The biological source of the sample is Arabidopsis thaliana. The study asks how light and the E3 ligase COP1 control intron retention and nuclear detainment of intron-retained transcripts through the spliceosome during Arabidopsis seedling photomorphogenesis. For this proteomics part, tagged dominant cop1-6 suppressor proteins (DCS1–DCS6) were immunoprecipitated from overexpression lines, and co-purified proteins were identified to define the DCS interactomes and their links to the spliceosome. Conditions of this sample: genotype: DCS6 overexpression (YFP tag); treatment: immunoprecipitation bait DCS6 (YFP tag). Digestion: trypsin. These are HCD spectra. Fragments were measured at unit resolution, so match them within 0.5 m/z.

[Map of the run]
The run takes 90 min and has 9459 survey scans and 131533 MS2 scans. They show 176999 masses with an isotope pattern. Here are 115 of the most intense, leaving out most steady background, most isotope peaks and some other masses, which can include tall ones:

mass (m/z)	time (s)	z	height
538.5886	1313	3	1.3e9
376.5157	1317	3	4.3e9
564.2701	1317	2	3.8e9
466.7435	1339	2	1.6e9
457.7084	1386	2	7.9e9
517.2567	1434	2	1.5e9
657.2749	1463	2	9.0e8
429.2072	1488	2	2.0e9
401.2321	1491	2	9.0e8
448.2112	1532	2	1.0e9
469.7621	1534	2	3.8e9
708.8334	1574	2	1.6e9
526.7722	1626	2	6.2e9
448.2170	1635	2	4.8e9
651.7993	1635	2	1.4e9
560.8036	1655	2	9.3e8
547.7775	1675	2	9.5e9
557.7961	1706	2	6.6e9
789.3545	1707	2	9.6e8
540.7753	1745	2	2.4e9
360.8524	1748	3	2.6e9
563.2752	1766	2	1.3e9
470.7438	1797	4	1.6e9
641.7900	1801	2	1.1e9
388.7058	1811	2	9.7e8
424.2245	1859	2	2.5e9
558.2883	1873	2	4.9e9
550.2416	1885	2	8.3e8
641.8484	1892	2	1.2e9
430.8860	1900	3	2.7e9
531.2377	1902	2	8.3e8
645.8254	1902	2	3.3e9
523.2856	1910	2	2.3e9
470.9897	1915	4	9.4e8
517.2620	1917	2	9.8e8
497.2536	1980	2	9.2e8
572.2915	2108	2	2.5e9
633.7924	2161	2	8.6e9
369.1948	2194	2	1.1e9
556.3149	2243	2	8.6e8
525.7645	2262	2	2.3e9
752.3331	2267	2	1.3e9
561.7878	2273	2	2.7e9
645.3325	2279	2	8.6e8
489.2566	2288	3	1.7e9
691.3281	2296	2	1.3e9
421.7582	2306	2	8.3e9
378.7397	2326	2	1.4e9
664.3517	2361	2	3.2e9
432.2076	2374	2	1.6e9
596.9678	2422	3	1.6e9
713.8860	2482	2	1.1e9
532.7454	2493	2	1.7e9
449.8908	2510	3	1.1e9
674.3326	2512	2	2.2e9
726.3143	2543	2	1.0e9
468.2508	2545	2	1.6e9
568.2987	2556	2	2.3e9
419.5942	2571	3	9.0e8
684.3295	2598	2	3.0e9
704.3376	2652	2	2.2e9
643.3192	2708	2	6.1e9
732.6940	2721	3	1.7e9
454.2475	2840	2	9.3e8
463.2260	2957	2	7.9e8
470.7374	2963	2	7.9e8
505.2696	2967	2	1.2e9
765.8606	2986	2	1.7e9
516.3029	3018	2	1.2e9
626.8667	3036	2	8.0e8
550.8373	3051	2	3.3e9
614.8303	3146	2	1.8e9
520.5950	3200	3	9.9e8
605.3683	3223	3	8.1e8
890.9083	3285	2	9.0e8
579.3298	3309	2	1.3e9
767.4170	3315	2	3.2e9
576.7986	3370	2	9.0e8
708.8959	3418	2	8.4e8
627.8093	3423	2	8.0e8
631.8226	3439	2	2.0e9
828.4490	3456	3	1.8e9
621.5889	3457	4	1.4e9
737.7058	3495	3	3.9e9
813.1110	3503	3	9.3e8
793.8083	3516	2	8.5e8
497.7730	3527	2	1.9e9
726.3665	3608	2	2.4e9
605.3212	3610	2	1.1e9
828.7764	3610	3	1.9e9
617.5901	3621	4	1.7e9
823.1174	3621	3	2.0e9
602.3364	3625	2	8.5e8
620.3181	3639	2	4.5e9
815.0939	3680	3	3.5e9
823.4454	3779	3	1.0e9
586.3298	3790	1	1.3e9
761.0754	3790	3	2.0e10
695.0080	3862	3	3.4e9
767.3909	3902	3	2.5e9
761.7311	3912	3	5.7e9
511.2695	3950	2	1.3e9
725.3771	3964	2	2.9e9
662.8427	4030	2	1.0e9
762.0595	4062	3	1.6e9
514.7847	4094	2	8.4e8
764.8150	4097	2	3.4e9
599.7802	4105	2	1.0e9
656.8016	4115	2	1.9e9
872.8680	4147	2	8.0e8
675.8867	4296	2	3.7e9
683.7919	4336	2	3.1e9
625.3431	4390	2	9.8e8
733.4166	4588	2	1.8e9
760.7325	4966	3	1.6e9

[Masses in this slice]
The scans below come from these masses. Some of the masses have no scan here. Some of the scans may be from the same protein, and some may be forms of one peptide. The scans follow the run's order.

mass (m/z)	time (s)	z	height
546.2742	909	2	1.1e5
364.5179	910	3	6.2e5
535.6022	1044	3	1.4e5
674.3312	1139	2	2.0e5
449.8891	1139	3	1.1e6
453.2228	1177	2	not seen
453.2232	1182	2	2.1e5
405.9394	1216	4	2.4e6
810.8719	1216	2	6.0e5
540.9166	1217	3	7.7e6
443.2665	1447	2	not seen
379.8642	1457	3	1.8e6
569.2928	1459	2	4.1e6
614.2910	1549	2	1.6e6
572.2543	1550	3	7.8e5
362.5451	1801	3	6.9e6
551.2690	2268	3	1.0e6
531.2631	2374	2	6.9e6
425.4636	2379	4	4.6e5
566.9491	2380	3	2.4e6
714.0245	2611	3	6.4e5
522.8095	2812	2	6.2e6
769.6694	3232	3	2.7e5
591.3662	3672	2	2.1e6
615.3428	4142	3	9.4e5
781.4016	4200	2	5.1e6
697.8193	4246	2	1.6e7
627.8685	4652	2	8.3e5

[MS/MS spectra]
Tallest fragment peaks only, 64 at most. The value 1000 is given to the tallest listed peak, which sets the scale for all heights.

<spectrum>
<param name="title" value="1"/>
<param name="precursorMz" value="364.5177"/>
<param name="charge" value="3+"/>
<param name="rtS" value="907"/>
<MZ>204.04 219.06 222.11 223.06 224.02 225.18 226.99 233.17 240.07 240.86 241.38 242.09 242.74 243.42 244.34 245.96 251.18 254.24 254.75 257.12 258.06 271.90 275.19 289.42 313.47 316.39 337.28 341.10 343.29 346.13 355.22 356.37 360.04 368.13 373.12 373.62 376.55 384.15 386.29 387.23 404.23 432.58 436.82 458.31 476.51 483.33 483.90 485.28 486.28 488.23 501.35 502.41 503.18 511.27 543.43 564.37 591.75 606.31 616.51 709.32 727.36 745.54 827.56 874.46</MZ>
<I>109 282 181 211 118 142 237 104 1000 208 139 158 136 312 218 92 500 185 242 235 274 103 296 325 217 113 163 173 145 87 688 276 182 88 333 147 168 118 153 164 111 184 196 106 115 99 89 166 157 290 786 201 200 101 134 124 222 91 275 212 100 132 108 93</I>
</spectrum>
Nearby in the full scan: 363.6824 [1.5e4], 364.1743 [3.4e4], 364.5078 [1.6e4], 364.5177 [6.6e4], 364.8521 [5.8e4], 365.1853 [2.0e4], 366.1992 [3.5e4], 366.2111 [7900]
Candidate sequences: {"SMEKDPEKK": "near certain, 99%"}
Source protein: Chlorophyll a-b binding protein 6, chloroplastic (LHCA1, Q01667)
Fragment ions:
275.19  y2
404.23  y3
501.35  y4
251.18  y4²⁺
373.12  y6²⁺
219.06  b2
386.29  y3-H2O
502.41  y4 M+1

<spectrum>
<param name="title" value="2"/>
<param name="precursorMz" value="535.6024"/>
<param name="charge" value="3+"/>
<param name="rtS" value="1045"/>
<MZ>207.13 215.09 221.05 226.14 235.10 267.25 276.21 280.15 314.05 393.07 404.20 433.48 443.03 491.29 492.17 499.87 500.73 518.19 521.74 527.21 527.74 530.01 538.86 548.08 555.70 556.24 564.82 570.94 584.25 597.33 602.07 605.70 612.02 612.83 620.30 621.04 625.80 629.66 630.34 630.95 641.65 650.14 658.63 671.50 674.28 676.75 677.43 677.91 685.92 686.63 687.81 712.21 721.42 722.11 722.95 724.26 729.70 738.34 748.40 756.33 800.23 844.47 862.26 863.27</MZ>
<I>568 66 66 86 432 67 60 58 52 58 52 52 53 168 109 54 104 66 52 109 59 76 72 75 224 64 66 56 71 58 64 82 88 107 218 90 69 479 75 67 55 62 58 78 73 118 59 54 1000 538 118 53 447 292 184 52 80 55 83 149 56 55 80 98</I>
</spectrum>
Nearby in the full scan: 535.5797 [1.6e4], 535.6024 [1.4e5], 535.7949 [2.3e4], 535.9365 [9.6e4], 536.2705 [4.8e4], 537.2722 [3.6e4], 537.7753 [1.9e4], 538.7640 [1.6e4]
Candidate sequences: {"YAIEEHNKESKEK": "near certain, 99%"}
Source protein: Cysteine proteinase inhibitor 4 (CYS4, Q84WT8)
Fragment ions:
276.21  y2
404.20  y3
491.29  y4
620.30  y5
748.40  y6
500.73  y8²⁺
564.82  y9²⁺
629.66  y10²⁺
685.92  y11²⁺
721.42  y12²⁺
235.10  b2
729.70  b12²⁺
844.47  y7-H2O
207.13  a2

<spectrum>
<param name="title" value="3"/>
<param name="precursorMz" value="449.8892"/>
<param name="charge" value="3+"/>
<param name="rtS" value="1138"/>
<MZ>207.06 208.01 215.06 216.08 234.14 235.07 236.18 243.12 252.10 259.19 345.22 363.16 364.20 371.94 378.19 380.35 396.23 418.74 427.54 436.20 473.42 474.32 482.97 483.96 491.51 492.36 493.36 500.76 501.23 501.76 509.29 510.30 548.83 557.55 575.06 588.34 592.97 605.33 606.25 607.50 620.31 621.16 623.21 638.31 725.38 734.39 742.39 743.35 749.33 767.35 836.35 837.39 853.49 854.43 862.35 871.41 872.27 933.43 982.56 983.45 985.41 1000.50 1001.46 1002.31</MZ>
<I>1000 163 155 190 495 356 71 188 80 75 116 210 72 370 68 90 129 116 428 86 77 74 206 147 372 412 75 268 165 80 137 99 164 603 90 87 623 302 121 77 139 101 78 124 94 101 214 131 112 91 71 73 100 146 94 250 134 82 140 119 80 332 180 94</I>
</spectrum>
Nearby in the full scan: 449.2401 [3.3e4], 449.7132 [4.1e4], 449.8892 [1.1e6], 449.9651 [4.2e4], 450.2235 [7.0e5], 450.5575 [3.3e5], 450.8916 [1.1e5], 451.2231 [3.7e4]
Against scan 2, the neutral mass is about 257.14 Da lighter. Moved by the same mass, divided by the ion's charge: that scan's y4 to 234.14 (y2 here), y5 to 363.16 (y3 here), y9²⁺ to 436.20 (y7²⁺ here), y10²⁺ to 500.76 (y8²⁺ here), y11²⁺ to 557.55 (y9²⁺ here).
Candidate sequences: {"YAIEEHNKESK": "near certain, 99%"}
Source protein: Cysteine proteinase inhibitor 4 (CYS4, Q84WT8)
Fragment ions:
234.14  y2
363.16  y3
605.33  y5
742.39  y6
871.41  y7
436.20  y7²⁺
1000.50  y8
500.76  y8²⁺
557.55  y9²⁺
592.97  y10²⁺
985.41  b8
216.08  y2-H2O
345.22  y3-H2O
854.43  y7-NH3
207.06  a2
588.34  y5-NH3 or b5-H2O
725.38  y6-NH3 or b6-H2O
364.20  y3 M+1
872.27  y7 M+1
1001.46  y8 M+1

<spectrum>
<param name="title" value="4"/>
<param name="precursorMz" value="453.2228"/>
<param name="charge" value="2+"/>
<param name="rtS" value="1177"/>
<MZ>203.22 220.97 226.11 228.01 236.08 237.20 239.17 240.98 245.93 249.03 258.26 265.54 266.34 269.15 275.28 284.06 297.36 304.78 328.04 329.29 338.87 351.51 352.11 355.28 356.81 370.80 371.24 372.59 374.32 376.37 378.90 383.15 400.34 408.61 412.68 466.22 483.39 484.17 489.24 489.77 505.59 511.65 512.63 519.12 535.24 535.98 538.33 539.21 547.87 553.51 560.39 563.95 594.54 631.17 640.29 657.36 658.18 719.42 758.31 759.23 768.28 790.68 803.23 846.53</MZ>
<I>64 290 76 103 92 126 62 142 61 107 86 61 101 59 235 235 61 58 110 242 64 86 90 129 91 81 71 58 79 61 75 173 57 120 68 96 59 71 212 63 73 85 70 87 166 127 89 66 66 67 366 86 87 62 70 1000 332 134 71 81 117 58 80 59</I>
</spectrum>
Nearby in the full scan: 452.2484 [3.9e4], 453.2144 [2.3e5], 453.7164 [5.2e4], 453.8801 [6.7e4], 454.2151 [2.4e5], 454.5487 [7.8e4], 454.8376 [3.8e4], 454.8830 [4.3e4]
Candidate sequences: {"M[+15.9949]TPADVQK": "near certain, 99%"}
Source protein: Calcium-binding EF hand family protein (AN1_LOCUS2300, A0A654ECX6)
Fragment ions:
275.28  y2
374.32  y3
489.24  y4
560.39  y5
657.36  y6
329.29  y6²⁺
758.31  y7
249.03  b2
631.17  b6
759.23  b7
640.29  y6-NH3
328.04  b3-H2O
220.97  a2
658.18  y6 M+1

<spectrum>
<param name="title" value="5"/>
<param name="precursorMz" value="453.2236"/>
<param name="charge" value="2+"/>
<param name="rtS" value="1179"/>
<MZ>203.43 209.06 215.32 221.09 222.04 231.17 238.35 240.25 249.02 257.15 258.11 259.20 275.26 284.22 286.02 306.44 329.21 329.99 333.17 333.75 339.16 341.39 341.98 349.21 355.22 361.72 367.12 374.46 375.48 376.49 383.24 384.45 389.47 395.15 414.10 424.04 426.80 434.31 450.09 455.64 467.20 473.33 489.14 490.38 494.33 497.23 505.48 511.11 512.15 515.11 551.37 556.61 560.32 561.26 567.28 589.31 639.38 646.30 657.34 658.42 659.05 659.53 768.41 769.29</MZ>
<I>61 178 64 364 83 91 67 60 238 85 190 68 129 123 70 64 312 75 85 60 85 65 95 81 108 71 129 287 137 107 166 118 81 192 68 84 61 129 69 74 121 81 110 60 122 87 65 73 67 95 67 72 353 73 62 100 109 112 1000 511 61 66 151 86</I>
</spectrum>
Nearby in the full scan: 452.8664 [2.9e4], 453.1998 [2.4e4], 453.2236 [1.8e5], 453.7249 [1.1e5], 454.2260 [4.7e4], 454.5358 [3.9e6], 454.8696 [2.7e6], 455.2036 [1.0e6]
Same precursor as scan 4 and at about the same time. Shared peaks include scan 4's b2, y2, y4, y5, y6 and y6²⁺.
Candidate sequences: {"M[+15.9949]TPADVQK": "near certain, 99%"}
Source protein: Calcium-binding EF hand family protein (AN1_LOCUS2300, A0A654ECX6)
Fragment ions:
275.26  y2
489.14  y4
560.32  y5
657.34  y6
329.21  y6²⁺
249.02  b2
257.15  y2-H2O
258.11  y2-NH3
639.38  y6-H2O
231.17  b2-H2O
221.09  a2
561.26  y5 M+1
658.42  y6 M+1

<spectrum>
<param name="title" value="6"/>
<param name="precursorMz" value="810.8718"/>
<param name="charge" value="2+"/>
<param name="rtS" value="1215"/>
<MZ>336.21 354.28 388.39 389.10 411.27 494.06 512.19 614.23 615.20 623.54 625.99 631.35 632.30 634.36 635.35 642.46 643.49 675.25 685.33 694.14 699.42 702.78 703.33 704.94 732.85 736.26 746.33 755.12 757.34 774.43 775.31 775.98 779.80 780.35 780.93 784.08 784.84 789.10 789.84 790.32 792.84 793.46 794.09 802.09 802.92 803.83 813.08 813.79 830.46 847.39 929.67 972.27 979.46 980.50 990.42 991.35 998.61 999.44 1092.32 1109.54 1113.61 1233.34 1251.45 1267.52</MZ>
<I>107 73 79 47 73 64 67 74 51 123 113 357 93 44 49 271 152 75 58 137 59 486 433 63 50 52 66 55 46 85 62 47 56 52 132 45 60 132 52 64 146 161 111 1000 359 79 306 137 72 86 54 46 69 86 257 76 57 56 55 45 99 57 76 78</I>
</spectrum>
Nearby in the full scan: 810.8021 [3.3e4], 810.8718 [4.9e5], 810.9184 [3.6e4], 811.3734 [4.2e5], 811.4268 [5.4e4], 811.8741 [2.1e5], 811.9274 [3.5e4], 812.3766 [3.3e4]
Candidate sequences: {"SEHGTYVTDNEGRR": "near certain, 99%"}
Source protein: Zeaxanthin epoxidase, chloroplastic (ZEP, Q9FGC7)
Fragment ions:
388.39  y3
631.35  y5
746.33  y6
847.39  y7
1109.54  y9
1267.52  y11
634.36  y11²⁺
702.78  y12²⁺
354.28  b3
411.27  b4
512.19  b5
675.25  b6
774.43  b7
990.42  b9
1233.34  b11
614.23  y5-NH3
830.46  y7-NH3
336.21  b3-H2O
494.06  b5-H2O
972.27  b9-H2O
802.09  precursor-H2O²⁺
632.30  y5 M+1
991.35  b9 M+1

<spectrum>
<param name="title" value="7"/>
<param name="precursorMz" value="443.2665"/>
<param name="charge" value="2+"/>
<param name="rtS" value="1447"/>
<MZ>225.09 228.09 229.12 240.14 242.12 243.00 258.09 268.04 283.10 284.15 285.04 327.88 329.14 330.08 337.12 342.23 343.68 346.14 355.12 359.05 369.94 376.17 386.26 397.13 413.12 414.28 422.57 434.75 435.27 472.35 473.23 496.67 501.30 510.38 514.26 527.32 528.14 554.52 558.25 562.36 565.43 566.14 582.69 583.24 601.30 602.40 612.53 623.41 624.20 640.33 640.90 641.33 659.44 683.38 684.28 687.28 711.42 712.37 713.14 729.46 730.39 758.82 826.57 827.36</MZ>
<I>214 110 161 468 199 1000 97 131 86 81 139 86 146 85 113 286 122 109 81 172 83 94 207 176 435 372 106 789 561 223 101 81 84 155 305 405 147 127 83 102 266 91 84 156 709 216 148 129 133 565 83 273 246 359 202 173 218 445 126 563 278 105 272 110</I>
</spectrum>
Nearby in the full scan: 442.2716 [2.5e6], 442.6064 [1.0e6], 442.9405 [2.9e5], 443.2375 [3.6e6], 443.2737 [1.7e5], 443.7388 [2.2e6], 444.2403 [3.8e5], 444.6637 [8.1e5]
Candidate sequences: {"RQELLAR": "very likely, 95%"}
Source protein: 8-amino-7-oxononanoate synthase (MZB10.8, Q9SS82)
Fragment ions:
472.35  y4
601.30  y5
729.46  y6
285.04  b2
527.32  b4
640.33  b5
711.42  b6
229.12  y2-NH3
342.23  y3-NH3
397.13  b3-NH3
623.41  b5-NH3
386.26  a3
434.75  precursor-H2O²⁺
528.14  b4 M+1
602.40  y5 M+1
730.39  y6 M+1

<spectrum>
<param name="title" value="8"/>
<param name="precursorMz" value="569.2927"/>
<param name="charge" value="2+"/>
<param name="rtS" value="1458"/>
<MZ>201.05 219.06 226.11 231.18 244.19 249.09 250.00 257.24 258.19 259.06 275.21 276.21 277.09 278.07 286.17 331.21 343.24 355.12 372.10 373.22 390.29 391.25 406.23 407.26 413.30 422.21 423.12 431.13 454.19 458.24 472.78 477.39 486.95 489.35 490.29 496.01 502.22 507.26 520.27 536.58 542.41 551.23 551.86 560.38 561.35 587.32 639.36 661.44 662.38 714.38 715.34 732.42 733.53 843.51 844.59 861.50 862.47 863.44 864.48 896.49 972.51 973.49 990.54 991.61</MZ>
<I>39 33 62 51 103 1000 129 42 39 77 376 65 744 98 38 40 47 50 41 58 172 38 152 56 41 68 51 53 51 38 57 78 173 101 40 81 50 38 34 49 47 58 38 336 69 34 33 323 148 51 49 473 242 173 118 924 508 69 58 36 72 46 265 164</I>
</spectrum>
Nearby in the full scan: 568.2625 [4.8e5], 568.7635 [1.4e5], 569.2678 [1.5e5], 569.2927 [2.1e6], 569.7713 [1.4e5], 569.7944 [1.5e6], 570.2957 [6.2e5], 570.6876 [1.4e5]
Candidate sequences: {"FEEATAVDKK": "near certain, 99%"}
Source protein: Calcium-binding EF hand family protein (AN1_LOCUS2300, A0A654ECX6)
Fragment ions:
275.21  y2
390.29  y3
489.35  y4
661.44  y6
331.21  y6²⁺
732.42  y7
861.50  y8
990.54  y9
496.01  y9²⁺
277.09  b2
406.23  b3
863.44  b8
257.24  y2-H2O
373.22  y3-NH3
542.41  y5-H2O
714.38  y7-H2O
843.51  y8-H2O
972.51  y9-H2O
486.95  y9-H2O²⁺
259.06  b2-H2O
249.09  a2
391.25  y3 M+1
407.26  b3 M+1
490.29  y4 M+1
662.38  y6 M+1
733.53  y7 M+1
844.59  y8-H2O M+1
862.47  y8 M+1

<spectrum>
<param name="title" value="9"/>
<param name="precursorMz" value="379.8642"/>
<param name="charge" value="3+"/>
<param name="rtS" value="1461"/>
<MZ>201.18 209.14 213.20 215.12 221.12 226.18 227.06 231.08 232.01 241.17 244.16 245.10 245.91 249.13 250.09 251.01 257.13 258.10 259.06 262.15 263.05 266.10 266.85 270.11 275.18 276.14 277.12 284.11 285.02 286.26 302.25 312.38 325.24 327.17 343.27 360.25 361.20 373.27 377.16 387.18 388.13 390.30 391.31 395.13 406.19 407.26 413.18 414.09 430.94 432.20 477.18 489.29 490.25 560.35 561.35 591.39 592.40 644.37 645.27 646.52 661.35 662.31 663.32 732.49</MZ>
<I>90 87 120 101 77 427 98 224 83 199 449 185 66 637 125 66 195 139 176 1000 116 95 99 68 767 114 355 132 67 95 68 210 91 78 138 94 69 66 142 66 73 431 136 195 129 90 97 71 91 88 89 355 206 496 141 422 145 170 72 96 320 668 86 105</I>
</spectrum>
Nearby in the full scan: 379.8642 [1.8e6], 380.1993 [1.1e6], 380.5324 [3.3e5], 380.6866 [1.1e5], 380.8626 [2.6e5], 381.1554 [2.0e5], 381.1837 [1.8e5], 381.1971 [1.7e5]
Same neutral mass as scan 8, at another charge and at about the same time. Recurring here: that scan's b2, b3, y2, y3, y4, y6 and y7.
Candidate sequences: {"FEEATAVDKK": "near certain, 99%"}
Source protein: Calcium-binding EF hand family protein (AN1_LOCUS2300, A0A654ECX6)
Fragment ions:
275.18  y2
390.30  y3
489.29  y4
560.35  y5
661.35  y6
732.49  y7
277.12  b2
406.19  b3
477.18  b4
325.24  b6²⁺
432.20  b8²⁺
373.27  y3-NH3
259.06  b2-H2O
388.13  b3-H2O
249.13  a2
391.31  y3 M+1
561.35  y5 M+1

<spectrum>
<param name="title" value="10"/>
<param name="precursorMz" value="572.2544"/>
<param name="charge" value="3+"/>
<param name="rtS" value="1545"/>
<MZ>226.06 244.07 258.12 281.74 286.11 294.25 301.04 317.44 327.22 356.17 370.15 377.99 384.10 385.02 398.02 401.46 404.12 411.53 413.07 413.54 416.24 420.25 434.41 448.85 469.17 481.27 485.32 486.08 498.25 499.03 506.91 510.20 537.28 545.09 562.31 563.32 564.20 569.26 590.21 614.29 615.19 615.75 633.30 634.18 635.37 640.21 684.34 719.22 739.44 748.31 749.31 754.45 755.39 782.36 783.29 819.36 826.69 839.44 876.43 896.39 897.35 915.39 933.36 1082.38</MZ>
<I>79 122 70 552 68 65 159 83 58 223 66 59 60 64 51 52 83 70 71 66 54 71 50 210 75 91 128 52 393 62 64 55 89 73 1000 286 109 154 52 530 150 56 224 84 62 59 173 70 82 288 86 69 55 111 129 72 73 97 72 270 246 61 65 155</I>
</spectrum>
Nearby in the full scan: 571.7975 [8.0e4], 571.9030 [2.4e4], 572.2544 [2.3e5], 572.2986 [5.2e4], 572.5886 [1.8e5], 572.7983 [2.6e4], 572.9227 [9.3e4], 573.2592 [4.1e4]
Candidate sequences: {"AFHEEPAGGADAPNGM[+15.9949]K": "near certain, 99%"}
Source protein: Zeaxanthin epoxidase, chloroplastic (ZEP, Q9FGC7)
Fragment ions:
294.25  y2
562.31  y5
281.74  y5²⁺
633.30  y6
317.44  y6²⁺
748.31  y7
819.36  y8
876.43  y9
933.36  y10
615.75  y13²⁺
356.17  b3
485.32  b4
614.29  b5
782.36  b7
839.44  b8
420.25  b8²⁺
896.39  b9
448.85  b9²⁺
1082.38  b11
915.39  y10-H2O
563.32  y5 M+1
615.19  b5 M+1
634.18  y6 M+1
749.31  y7 M+1

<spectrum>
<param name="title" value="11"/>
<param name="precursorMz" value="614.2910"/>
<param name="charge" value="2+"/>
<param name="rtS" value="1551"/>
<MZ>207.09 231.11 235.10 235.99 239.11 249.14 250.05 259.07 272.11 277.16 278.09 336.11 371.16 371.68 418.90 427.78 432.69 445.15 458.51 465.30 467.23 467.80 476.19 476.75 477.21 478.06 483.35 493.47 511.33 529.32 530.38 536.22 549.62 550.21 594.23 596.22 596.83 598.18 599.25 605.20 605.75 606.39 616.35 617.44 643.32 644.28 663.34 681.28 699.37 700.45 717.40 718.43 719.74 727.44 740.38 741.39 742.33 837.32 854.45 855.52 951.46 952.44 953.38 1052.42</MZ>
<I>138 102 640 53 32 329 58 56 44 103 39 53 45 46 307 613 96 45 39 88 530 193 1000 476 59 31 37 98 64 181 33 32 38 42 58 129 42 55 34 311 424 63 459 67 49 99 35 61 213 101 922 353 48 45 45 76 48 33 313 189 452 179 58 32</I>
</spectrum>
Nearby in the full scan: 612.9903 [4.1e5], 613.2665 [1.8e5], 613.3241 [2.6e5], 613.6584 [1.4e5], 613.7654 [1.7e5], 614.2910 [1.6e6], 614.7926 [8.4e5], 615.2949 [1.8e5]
Candidate sequences: {"EFPHTSPQER": "near certain, 99%"}
Source protein: Clustered mitochondria protein homolog (AT9943_LOCUS13402, A0A7G2EQQ3)
Fragment ions:
529.32  y4
616.35  y5
717.40  y6
854.45  y7
427.78  y7²⁺
951.46  y8
476.19  y8²⁺
277.16  b2
699.37  b6
837.32  y7-NH3
259.07  b2-H2O
594.23  b5-H2O
681.28  b6-H2O
249.14  a2
483.35  a4
605.75  precursor-H2O²⁺
530.38  y4 M+1
617.44  y5 M+1
700.45  b6 M+1
718.43  y6 M+1
855.52  y7 M+1
952.44  y8 M+1

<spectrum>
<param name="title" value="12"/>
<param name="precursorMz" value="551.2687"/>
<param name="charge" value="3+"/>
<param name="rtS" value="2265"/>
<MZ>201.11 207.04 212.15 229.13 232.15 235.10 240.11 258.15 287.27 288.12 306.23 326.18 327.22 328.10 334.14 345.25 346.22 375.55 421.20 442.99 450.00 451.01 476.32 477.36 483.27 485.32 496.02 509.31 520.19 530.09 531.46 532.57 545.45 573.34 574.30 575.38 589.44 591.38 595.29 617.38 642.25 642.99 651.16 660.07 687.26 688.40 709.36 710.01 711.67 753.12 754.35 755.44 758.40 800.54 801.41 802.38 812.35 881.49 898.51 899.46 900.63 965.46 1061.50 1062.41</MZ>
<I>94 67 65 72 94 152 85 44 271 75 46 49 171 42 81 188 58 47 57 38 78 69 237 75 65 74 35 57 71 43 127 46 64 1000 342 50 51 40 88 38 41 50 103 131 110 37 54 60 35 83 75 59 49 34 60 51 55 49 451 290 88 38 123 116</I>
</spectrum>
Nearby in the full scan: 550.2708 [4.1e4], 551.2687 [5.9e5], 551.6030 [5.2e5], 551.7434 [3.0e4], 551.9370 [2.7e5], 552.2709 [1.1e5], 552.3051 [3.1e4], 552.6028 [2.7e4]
Candidate sequences: {"M[+15.9949]SVEKYPNNPMLGR": "near certain, 99%"}
Source protein: Long chain acyl-CoA synthetase 4 (LACS4, Q9T0A0)
Fragment ions:
232.15  y2
345.25  y3
476.32  y4
573.34  y5
687.26  y6
801.41  y7
898.51  y8
450.00  y8²⁺
1061.50  y9
595.29  y10²⁺
660.07  y11²⁺
709.36  y12²⁺
753.12  y13²⁺
235.10  b2
334.14  b3
591.38  b5
965.46  b8
483.27  b8²⁺
327.22  y3-H2O
881.49  y8-NH3
207.04  a2
306.23  a3
287.27  y5²⁺ or b5-H2O²⁺
531.46  y9²⁺ or b9-H2O²⁺
477.36  y4 M+1
574.30  y5 M+1
688.40  y6 M+1
899.46  y8 M+1

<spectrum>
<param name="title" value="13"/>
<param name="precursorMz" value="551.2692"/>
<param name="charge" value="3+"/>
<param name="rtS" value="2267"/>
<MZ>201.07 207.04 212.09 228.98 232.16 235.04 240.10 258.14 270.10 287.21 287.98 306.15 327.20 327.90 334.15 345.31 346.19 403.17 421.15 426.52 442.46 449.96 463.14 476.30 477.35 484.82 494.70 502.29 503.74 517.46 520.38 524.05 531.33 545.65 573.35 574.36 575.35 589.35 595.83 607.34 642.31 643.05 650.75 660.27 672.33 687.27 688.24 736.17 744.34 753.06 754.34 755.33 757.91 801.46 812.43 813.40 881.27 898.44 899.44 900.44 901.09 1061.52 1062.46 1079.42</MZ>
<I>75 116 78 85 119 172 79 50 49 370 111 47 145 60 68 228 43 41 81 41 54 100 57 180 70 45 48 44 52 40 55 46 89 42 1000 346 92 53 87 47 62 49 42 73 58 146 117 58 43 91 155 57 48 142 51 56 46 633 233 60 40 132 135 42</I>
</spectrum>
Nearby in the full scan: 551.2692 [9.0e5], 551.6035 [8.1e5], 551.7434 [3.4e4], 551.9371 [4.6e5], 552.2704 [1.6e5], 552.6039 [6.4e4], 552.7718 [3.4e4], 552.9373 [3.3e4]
Same precursor as scan 12 and at about the same time. The peaks in common include that scan's y4, y5, y6, y7, y8, y8²⁺, y9 and y13²⁺.
Candidate sequences: {"M[+15.9949]SVEKYPNNPMLGR": "near certain, 99%"}
Source protein: Long chain acyl-CoA synthetase 4 (LACS4, Q9T0A0)
Fragment ions:
232.16  y2
345.31  y3
476.30  y4
573.35  y5
287.21  y5²⁺
687.27  y6
801.46  y7
898.44  y8
449.96  y8²⁺
1061.52  y9
753.06  y13²⁺
235.04  b2
334.15  b3
463.14  b4
754.34  b6
1079.42  b9
327.20  y3-H2O
1062.46  b9-NH3
207.04  a2
306.15  a3
531.33  y9²⁺ or b9-H2O²⁺
477.35  y4 M+1
574.36  y5 M+1
755.33  b6 M+1
899.44  y8 M+1

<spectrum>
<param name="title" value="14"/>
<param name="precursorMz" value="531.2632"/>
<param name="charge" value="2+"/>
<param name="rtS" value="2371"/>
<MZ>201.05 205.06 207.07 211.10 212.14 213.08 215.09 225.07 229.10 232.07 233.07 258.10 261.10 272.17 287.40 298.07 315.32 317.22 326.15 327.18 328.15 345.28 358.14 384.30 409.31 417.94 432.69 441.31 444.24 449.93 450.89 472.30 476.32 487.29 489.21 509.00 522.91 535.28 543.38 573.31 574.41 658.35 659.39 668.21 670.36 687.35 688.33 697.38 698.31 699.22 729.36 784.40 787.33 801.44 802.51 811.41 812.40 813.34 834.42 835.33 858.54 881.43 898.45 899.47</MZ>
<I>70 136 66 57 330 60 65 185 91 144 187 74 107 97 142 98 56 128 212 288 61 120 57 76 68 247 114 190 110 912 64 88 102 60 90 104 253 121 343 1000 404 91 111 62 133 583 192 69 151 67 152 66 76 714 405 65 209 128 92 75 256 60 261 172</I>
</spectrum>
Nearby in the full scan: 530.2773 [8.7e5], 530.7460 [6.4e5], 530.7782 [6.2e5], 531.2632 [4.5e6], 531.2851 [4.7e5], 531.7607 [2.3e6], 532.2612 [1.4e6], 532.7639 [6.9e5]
Against scan 12, this peptide measures about 590.27 Da lighter. Shared peaks include that scan's y2, y3, y4, y5, y6, y7, y8 and y8²⁺.
Candidate sequences: {"YPNNPMLGR": "near certain, 99%"}
Source protein: Long chain acyl-CoA synthetase 4 (LACS4, Q9T0A0)
Fragment ions:
232.07  y2
345.28  y3
476.32  y4
573.31  y5
287.40  y5²⁺
687.35  y6
801.44  y7
898.45  y8
449.93  y8²⁺
261.10  b2
489.21  b4
215.09  y2-NH3
327.18  y3-H2O
670.36  y6-NH3
784.40  y7-NH3
881.43  y8-NH3
358.14  b3-NH3
812.40  b7-H2O
233.07  a2
574.41  y5 M+1
688.33  y6 M+1
802.51  y7 M+1
899.47  y8 M+1

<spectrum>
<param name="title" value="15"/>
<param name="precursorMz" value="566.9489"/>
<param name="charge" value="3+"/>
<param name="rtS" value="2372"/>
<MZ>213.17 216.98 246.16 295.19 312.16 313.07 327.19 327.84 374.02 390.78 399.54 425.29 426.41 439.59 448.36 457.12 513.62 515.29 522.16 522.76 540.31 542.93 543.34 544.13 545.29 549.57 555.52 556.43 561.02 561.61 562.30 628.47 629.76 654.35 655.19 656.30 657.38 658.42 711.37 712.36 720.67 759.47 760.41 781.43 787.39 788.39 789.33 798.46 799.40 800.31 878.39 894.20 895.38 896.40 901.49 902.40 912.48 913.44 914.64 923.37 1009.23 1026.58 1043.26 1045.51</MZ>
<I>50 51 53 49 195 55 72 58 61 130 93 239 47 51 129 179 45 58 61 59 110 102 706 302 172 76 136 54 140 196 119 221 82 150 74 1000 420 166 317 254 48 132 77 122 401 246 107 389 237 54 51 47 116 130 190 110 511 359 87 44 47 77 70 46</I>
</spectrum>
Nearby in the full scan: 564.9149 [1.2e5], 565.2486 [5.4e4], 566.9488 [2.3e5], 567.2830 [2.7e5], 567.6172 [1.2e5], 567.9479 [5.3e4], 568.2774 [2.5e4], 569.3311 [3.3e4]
Candidate sequences: {"RGLSELMNSGNDIHR": "near certain, 99%"}
Source protein: RGS1-HXK1-interacting protein 1 (RHIP1, Q84K90)
Fragment ions:
312.16  y2
425.29  y3
213.17  y3²⁺
540.31  y4
654.35  y5
327.84  y5²⁺
711.37  y6
798.46  y7
399.54  y7²⁺
912.48  y8
457.12  y8²⁺
327.19  b3
543.34  b5
656.30  b6
787.39  b7
901.49  b8
1045.51  b10
295.19  y2-NH3
390.78  y7-H2O²⁺
895.38  y8-NH3
561.02  precursor-H2O³⁺
426.41  y3 M+1
655.19  y5 M+1
657.38  b6 M+1
788.39  b7 M+1
799.40  y7 M+1
902.40  b8 M+1
913.44  y8 M+1

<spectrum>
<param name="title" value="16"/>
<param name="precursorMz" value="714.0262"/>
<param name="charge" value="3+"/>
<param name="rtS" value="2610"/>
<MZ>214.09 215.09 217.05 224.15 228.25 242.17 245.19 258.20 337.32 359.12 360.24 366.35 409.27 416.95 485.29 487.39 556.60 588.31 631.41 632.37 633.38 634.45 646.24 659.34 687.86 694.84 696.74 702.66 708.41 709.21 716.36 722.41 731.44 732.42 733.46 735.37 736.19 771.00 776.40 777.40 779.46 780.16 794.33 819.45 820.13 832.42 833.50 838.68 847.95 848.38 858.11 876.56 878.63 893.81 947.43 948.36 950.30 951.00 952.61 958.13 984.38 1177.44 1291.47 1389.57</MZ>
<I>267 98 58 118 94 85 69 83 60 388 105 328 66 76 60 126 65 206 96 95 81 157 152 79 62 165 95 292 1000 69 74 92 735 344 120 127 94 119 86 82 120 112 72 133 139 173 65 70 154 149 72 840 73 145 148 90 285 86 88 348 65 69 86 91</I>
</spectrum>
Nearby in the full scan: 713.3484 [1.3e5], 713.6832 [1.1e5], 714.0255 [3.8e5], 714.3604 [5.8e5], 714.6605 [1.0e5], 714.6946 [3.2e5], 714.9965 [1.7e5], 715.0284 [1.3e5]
Candidate sequences: {"QIIAKPTPNDDDTPFQPSR": "near certain, 99%"}
Source protein: Uncharacterized protein At4g15545 (At4g15545, Q93W28)
Fragment ions:
359.12  y3
487.39  y4
634.45  y5
731.44  y6
366.35  y6²⁺
832.42  y7
416.95  y7²⁺
947.43  y8
1177.44  y10
1291.47  y11
694.84  y12²⁺
794.33  y14²⁺
858.11  y15²⁺
893.81  y16²⁺
950.30  y17²⁺
242.17  b2
245.19  y2-NH3
224.15  b2-H2O
337.32  b3-H2O
409.27  b4-NH3
735.37  b7-NH3
588.31  b11-H2O²⁺
214.09  a2
708.41  precursor-H2O³⁺
360.24  y3 M+1
732.42  y6 M+1
833.50  y7 M+1
948.36  y8 M+1

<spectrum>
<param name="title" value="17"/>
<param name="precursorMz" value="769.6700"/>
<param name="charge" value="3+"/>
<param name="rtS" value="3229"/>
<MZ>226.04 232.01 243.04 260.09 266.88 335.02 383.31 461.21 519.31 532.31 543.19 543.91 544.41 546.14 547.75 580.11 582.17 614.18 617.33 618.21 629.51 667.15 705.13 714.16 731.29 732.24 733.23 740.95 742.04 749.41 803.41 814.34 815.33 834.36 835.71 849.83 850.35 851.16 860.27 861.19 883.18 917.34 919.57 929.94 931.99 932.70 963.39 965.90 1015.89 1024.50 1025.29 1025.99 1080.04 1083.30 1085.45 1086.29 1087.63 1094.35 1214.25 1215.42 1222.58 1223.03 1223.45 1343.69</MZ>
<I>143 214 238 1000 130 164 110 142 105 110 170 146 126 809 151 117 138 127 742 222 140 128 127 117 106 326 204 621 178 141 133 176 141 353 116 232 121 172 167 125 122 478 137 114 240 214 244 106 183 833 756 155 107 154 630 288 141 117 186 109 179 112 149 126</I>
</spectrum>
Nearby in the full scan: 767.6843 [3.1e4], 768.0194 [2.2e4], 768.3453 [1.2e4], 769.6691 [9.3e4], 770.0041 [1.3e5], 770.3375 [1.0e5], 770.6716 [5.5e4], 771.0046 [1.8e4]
Candidate sequences: {"MQWYAFHEEPAGGADAPNGMK": "near certain, 99%"}
Source protein: Zeaxanthin epoxidase, chloroplastic (ZEP, Q9FGC7)
Fragment ions:
335.02  y3
546.14  y5
617.33  y6
732.24  y7
803.41  y8
860.27  y9
917.34  y10
1085.45  y12
1343.69  y14
740.95  y15²⁺
814.34  y16²⁺
849.83  y17²⁺
1024.50  y19²⁺
260.09  b2
1222.58  b9
929.94  b17²⁺
243.04  b2-NH3
232.01  a2
543.19  y12²⁺ or y16³⁺
618.21  y6 M+1
1086.29  y12 M+1

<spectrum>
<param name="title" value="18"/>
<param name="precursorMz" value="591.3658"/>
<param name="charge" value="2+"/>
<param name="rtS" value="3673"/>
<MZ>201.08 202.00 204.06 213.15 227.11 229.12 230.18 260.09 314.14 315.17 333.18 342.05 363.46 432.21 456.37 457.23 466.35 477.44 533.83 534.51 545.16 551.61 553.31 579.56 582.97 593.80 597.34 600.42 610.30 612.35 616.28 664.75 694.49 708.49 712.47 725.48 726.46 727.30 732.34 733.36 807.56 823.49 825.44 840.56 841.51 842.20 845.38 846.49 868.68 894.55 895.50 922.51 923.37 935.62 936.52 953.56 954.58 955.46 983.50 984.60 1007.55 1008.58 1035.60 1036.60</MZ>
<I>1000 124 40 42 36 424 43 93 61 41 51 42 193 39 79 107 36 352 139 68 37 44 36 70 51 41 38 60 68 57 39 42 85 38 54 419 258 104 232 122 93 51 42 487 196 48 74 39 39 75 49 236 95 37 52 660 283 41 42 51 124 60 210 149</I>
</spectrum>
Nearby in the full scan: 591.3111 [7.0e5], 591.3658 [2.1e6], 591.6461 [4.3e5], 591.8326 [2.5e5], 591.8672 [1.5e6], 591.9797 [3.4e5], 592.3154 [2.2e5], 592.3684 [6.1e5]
Candidate sequences: {"DILDLRPVIK": "near certain, 99%"}
Source protein: Clustered mitochondria protein homolog (AT9943_LOCUS13402, A0A7G2EQQ3)
Fragment ions:
260.09  y2
456.37  y4
612.35  y5
725.48  y6
363.46  y6²⁺
840.56  y7
953.56  y8
477.44  y8²⁺
533.83  y9²⁺
229.12  b2
457.23  b4
922.51  b8
1035.60  b9
935.62  y8-H2O
936.52  y8-NH3
201.08  a2
314.14  a3
894.55  a8
841.51  y7 M+1
923.37  b8 M+1
954.58  y8 M+1
1036.60  b9 M+1

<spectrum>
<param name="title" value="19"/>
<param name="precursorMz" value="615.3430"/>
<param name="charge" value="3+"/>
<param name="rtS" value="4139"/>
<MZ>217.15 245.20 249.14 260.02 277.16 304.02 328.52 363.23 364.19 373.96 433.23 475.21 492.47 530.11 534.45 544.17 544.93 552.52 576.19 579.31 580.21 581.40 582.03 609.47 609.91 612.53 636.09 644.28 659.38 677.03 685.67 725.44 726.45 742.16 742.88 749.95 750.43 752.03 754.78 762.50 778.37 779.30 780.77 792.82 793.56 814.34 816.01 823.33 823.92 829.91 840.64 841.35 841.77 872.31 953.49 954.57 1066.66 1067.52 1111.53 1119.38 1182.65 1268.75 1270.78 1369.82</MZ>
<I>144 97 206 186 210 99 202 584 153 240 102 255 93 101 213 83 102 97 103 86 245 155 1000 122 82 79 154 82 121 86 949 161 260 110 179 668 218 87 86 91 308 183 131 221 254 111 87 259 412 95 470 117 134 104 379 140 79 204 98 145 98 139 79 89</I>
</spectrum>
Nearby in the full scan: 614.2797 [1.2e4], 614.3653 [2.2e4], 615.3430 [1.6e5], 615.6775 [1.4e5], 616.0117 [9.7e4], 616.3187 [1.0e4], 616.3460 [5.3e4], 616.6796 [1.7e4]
Relative to scan 18, the neutral mass is about 662.29 Da heavier. Shared peaks include scan 18's y2, y5, y6, y6²⁺, y7 and y8. Moved by the same mass: that scan's b4 to 1119.38 (b10 here).
Candidate sequences: {"TPFETSDILDLRPVIK": "near certain, 99%"}
Source protein: Clustered mitochondria protein homolog (AT9943_LOCUS13402, A0A7G2EQQ3)
Fragment ions:
260.02  y2
612.53  y5
725.44  y6
363.23  y6²⁺
840.64  y7
953.49  y8
1066.66  y9
1268.75  y11
1369.82  y12
685.67  y12²⁺
749.95  y13²⁺
823.92  y14²⁺
872.31  y15²⁺
582.03  y15³⁺
475.21  b4
576.19  b5
778.37  b7
1119.38  b10
792.82  b14²⁺
609.47  precursor-H2O³⁺
779.30  b7 M+1
954.57  y8 M+1

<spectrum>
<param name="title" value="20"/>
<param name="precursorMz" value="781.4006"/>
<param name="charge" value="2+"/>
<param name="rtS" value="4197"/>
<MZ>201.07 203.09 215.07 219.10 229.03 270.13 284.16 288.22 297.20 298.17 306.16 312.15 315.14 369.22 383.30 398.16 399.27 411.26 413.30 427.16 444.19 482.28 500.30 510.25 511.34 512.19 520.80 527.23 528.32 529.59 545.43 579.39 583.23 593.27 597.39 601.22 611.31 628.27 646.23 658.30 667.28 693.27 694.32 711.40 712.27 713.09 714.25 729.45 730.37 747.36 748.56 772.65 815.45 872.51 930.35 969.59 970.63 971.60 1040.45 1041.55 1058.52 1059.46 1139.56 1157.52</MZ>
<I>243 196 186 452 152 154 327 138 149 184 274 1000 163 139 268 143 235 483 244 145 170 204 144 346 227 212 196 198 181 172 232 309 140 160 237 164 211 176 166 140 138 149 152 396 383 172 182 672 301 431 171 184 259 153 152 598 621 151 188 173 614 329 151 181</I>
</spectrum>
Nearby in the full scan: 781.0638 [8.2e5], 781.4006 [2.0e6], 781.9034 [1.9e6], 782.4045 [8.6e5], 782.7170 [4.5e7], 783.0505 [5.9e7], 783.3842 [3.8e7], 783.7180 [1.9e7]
Candidate sequences: {"QSVETTTPVDVVSSL": "near certain, 99%"}
Source protein: Zeaxanthin epoxidase, chloroplastic (ZEP, Q9FGC7)
Fragment ions:
219.10  y2
306.16  y3
815.45  y8
315.14  b3
444.19  b4
646.23  b6
747.36  b7
1058.52  b10
1157.52  b11
297.20  b3-H2O
298.17  b3-NH3
427.16  b4-NH3
527.23  b5-H2O
628.27  b6-H2O
1040.45  b10-H2O
1139.56  b11-H2O
772.65  precursor-H2O²⁺
748.56  b7 M+1
1059.46  b10 M+1

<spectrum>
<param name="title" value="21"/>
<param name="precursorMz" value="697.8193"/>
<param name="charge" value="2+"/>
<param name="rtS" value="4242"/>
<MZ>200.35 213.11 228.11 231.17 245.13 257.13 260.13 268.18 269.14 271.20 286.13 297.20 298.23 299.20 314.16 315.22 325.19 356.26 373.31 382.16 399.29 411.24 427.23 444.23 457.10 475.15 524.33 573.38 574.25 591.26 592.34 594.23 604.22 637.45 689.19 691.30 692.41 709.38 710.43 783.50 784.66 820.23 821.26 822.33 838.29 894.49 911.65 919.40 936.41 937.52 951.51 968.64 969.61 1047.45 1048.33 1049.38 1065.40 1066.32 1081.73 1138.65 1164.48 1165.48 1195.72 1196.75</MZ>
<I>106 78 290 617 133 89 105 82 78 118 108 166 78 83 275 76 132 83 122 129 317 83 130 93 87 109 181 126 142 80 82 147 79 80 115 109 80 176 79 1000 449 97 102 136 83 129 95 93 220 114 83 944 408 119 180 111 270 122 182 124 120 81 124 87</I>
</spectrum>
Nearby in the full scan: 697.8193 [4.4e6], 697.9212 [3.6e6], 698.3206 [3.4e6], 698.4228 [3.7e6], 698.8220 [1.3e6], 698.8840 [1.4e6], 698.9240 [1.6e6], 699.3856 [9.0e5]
Candidate sequences: {"NLSFEDDDEVLV": "near certain, 99%"}
Source protein: hypothetical protein (AXX17_At5g14380, A0A384L8F9)
Fragment ions:
231.17  y2
228.11  b2
591.26  b5
821.26  b7
936.41  b8
1065.40  b9
1164.48  b10
213.11  y2-H2O
297.20  b3-H2O
444.23  b4-H2O
919.40  b8-NH3
1047.45  b9-H2O
1048.33  b9-NH3
574.25  b5-NH3 or y5
937.52  b8 M+1
1049.38  b9-NH3 M+1
1066.32  b9 M+1
1165.48  b10 M+1

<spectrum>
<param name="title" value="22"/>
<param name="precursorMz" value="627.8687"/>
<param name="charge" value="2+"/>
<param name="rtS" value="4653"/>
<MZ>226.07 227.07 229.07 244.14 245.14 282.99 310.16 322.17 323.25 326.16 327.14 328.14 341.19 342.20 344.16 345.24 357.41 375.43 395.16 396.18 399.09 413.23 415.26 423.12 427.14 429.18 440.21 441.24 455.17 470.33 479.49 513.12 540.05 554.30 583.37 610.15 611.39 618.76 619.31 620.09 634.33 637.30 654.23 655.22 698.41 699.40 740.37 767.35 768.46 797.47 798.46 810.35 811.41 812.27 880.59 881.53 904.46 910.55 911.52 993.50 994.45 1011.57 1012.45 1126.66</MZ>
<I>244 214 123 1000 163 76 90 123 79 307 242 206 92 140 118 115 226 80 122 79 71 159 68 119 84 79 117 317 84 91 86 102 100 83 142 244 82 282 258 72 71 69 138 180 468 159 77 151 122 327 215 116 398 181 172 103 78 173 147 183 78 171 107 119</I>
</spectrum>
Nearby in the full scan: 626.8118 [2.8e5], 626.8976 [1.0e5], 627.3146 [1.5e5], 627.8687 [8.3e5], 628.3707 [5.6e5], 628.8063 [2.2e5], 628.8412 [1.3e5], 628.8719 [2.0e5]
Candidate sequences: {"QDTLVDLLLPK": "near certain, 99%"}
Source protein: Kinesin-like protein KIN-14E (KIN14E, Q9FHN8)
Fragment ions:
244.14  y2
470.33  y4
583.37  y5
698.41  y6
797.47  y7
399.09  y7²⁺
910.55  y8
1126.66  y10
226.07  b2-H2O
440.21  b4-H2O
441.24  b4-NH3
654.23  b6-H2O
655.22  b6-NH3
767.35  b7-H2O
993.50  b9-H2O
1011.57  y9 or b9
618.76  precursor-H2O²⁺
699.40  y6 M+1
798.46  y7 M+1

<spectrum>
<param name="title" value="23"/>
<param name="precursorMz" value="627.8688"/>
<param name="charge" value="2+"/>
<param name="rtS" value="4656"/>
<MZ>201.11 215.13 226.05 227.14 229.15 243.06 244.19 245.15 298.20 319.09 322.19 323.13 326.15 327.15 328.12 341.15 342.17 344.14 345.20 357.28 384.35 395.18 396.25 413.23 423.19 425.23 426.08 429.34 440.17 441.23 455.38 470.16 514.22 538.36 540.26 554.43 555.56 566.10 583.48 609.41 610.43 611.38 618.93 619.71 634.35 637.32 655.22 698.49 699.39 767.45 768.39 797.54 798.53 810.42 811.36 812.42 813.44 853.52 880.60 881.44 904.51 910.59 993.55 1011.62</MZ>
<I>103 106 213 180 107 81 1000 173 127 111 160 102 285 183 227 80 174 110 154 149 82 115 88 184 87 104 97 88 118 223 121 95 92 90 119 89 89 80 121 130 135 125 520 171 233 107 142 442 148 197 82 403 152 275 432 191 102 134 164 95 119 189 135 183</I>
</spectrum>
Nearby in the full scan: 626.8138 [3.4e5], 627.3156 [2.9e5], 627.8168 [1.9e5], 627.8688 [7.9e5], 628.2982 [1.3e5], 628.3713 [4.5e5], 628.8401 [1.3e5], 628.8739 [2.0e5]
The same precursor as scan 22 and at about the same time. Shared peaks include that scan's y2, y5, y6, y7 and y8.
Candidate sequences: {"QDTLVDLLLPK": "near certain, 99%"}
Source protein: Kinesin-like protein KIN-14E (KIN14E, Q9FHN8)
Fragment ions:
244.19  y2
357.28  y3
583.48  y5
698.49  y6
797.54  y7
910.59  y8
345.20  b3
328.12  b3-NH3
440.17  b4-H2O
441.23  b4-NH3
540.26  b5-NH3
767.45  b7-H2O
880.60  b8-H2O
993.55  b9-H2O
1011.62  b9 or y9
618.93  precursor-H2O²⁺
699.39  y6 M+1
798.53  y7 M+1
881.44  b8-H2O M+1

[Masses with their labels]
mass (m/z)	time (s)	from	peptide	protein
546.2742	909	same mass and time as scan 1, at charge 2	SMEKDPEKK	LHCA1
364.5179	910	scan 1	SMEKDPEKK	LHCA1
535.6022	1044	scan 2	YAIEEHNKESKEK	CYS4
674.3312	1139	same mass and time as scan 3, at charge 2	YAIEEHNKESK	CYS4
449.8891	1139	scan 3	YAIEEHNKESK	CYS4
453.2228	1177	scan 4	M[+15.9949]TPADVQK	Calcium-binding EF hand family protein (A0A654ECX6)
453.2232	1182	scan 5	M[+15.9949]TPADVQK	Calcium-binding EF hand family protein (A0A654ECX6)
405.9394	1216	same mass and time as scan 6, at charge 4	SEHGTYVTDNEGRR	ZEP
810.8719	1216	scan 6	SEHGTYVTDNEGRR	ZEP
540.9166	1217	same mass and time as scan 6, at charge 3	SEHGTYVTDNEGRR	ZEP
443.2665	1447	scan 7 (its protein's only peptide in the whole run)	RQELLAR	MZB10.8 (rests on one peptide)
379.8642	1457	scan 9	FEEATAVDKK	Calcium-binding EF hand family protein (A0A654ECX6)
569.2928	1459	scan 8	FEEATAVDKK	Calcium-binding EF hand family protein (A0A654ECX6)
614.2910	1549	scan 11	EFPHTSPQER	Clustered mitochondria protein homolog (A0A7G2EQQ3)
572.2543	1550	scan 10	AFHEEPAGGADAPNGM[+15.9949]K	ZEP
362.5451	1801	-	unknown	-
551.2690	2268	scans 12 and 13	M[+15.9949]SVEKYPNNPMLGR	LACS4
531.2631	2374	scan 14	YPNNPMLGR	LACS4
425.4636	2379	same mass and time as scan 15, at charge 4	RGLSELMNSGNDIHR	RHIP1
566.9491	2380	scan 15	RGLSELMNSGNDIHR	RHIP1
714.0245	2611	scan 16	QIIAKPTPNDDDTPFQPSR	At4g15545
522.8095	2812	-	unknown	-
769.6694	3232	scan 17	MQWYAFHEEPAGGADAPNGMK	ZEP
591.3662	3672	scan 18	DILDLRPVIK	Clustered mitochondria protein homolog (A0A7G2EQQ3)
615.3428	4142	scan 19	TPFETSDILDLRPVIK	Clustered mitochondria protein homolog (A0A7G2EQQ3)
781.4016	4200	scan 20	QSVETTTPVDVVSSL	ZEP
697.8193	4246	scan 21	NLSFEDDDEVLV	hypothetical protein (A0A384L8F9)
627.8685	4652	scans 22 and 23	QDTLVDLLLPK	KIN14E

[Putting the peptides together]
- Scans 2 and 3: 2 peptides of Cysteine proteinase inhibitor 4 (CYS4, Q84WT8). These scans cover residues 49-61 of its 117 residues.
- Scans 4, 5, 8 and 9: 2 peptides of Calcium-binding EF hand family protein (AN1_LOCUS2300, A0A654ECX6). These scans cover residues 420-427 and 598-607 of its 1248 residues.
- Scans 6, 10, 17 and 20: 4 peptides of Zeaxanthin epoxidase, chloroplastic (ZEP, Q9FGC7). These scans cover residues 303-323, 406-420 and 601-614 of its 667 residues.
- Scans 11, 18 and 19: 3 peptides of Clustered mitochondria protein homolog (AT9943_LOCUS13402, A0A7G2EQQ3). These scans cover residues 447-456 and 1023-1038 of its 1634 residues.
- Scans 12, 13 and 14: 2 peptides of Long chain acyl-CoA synthetase 4 (LACS4, Q9T0A0). These scans cover residues 53-66 of its 666 residues.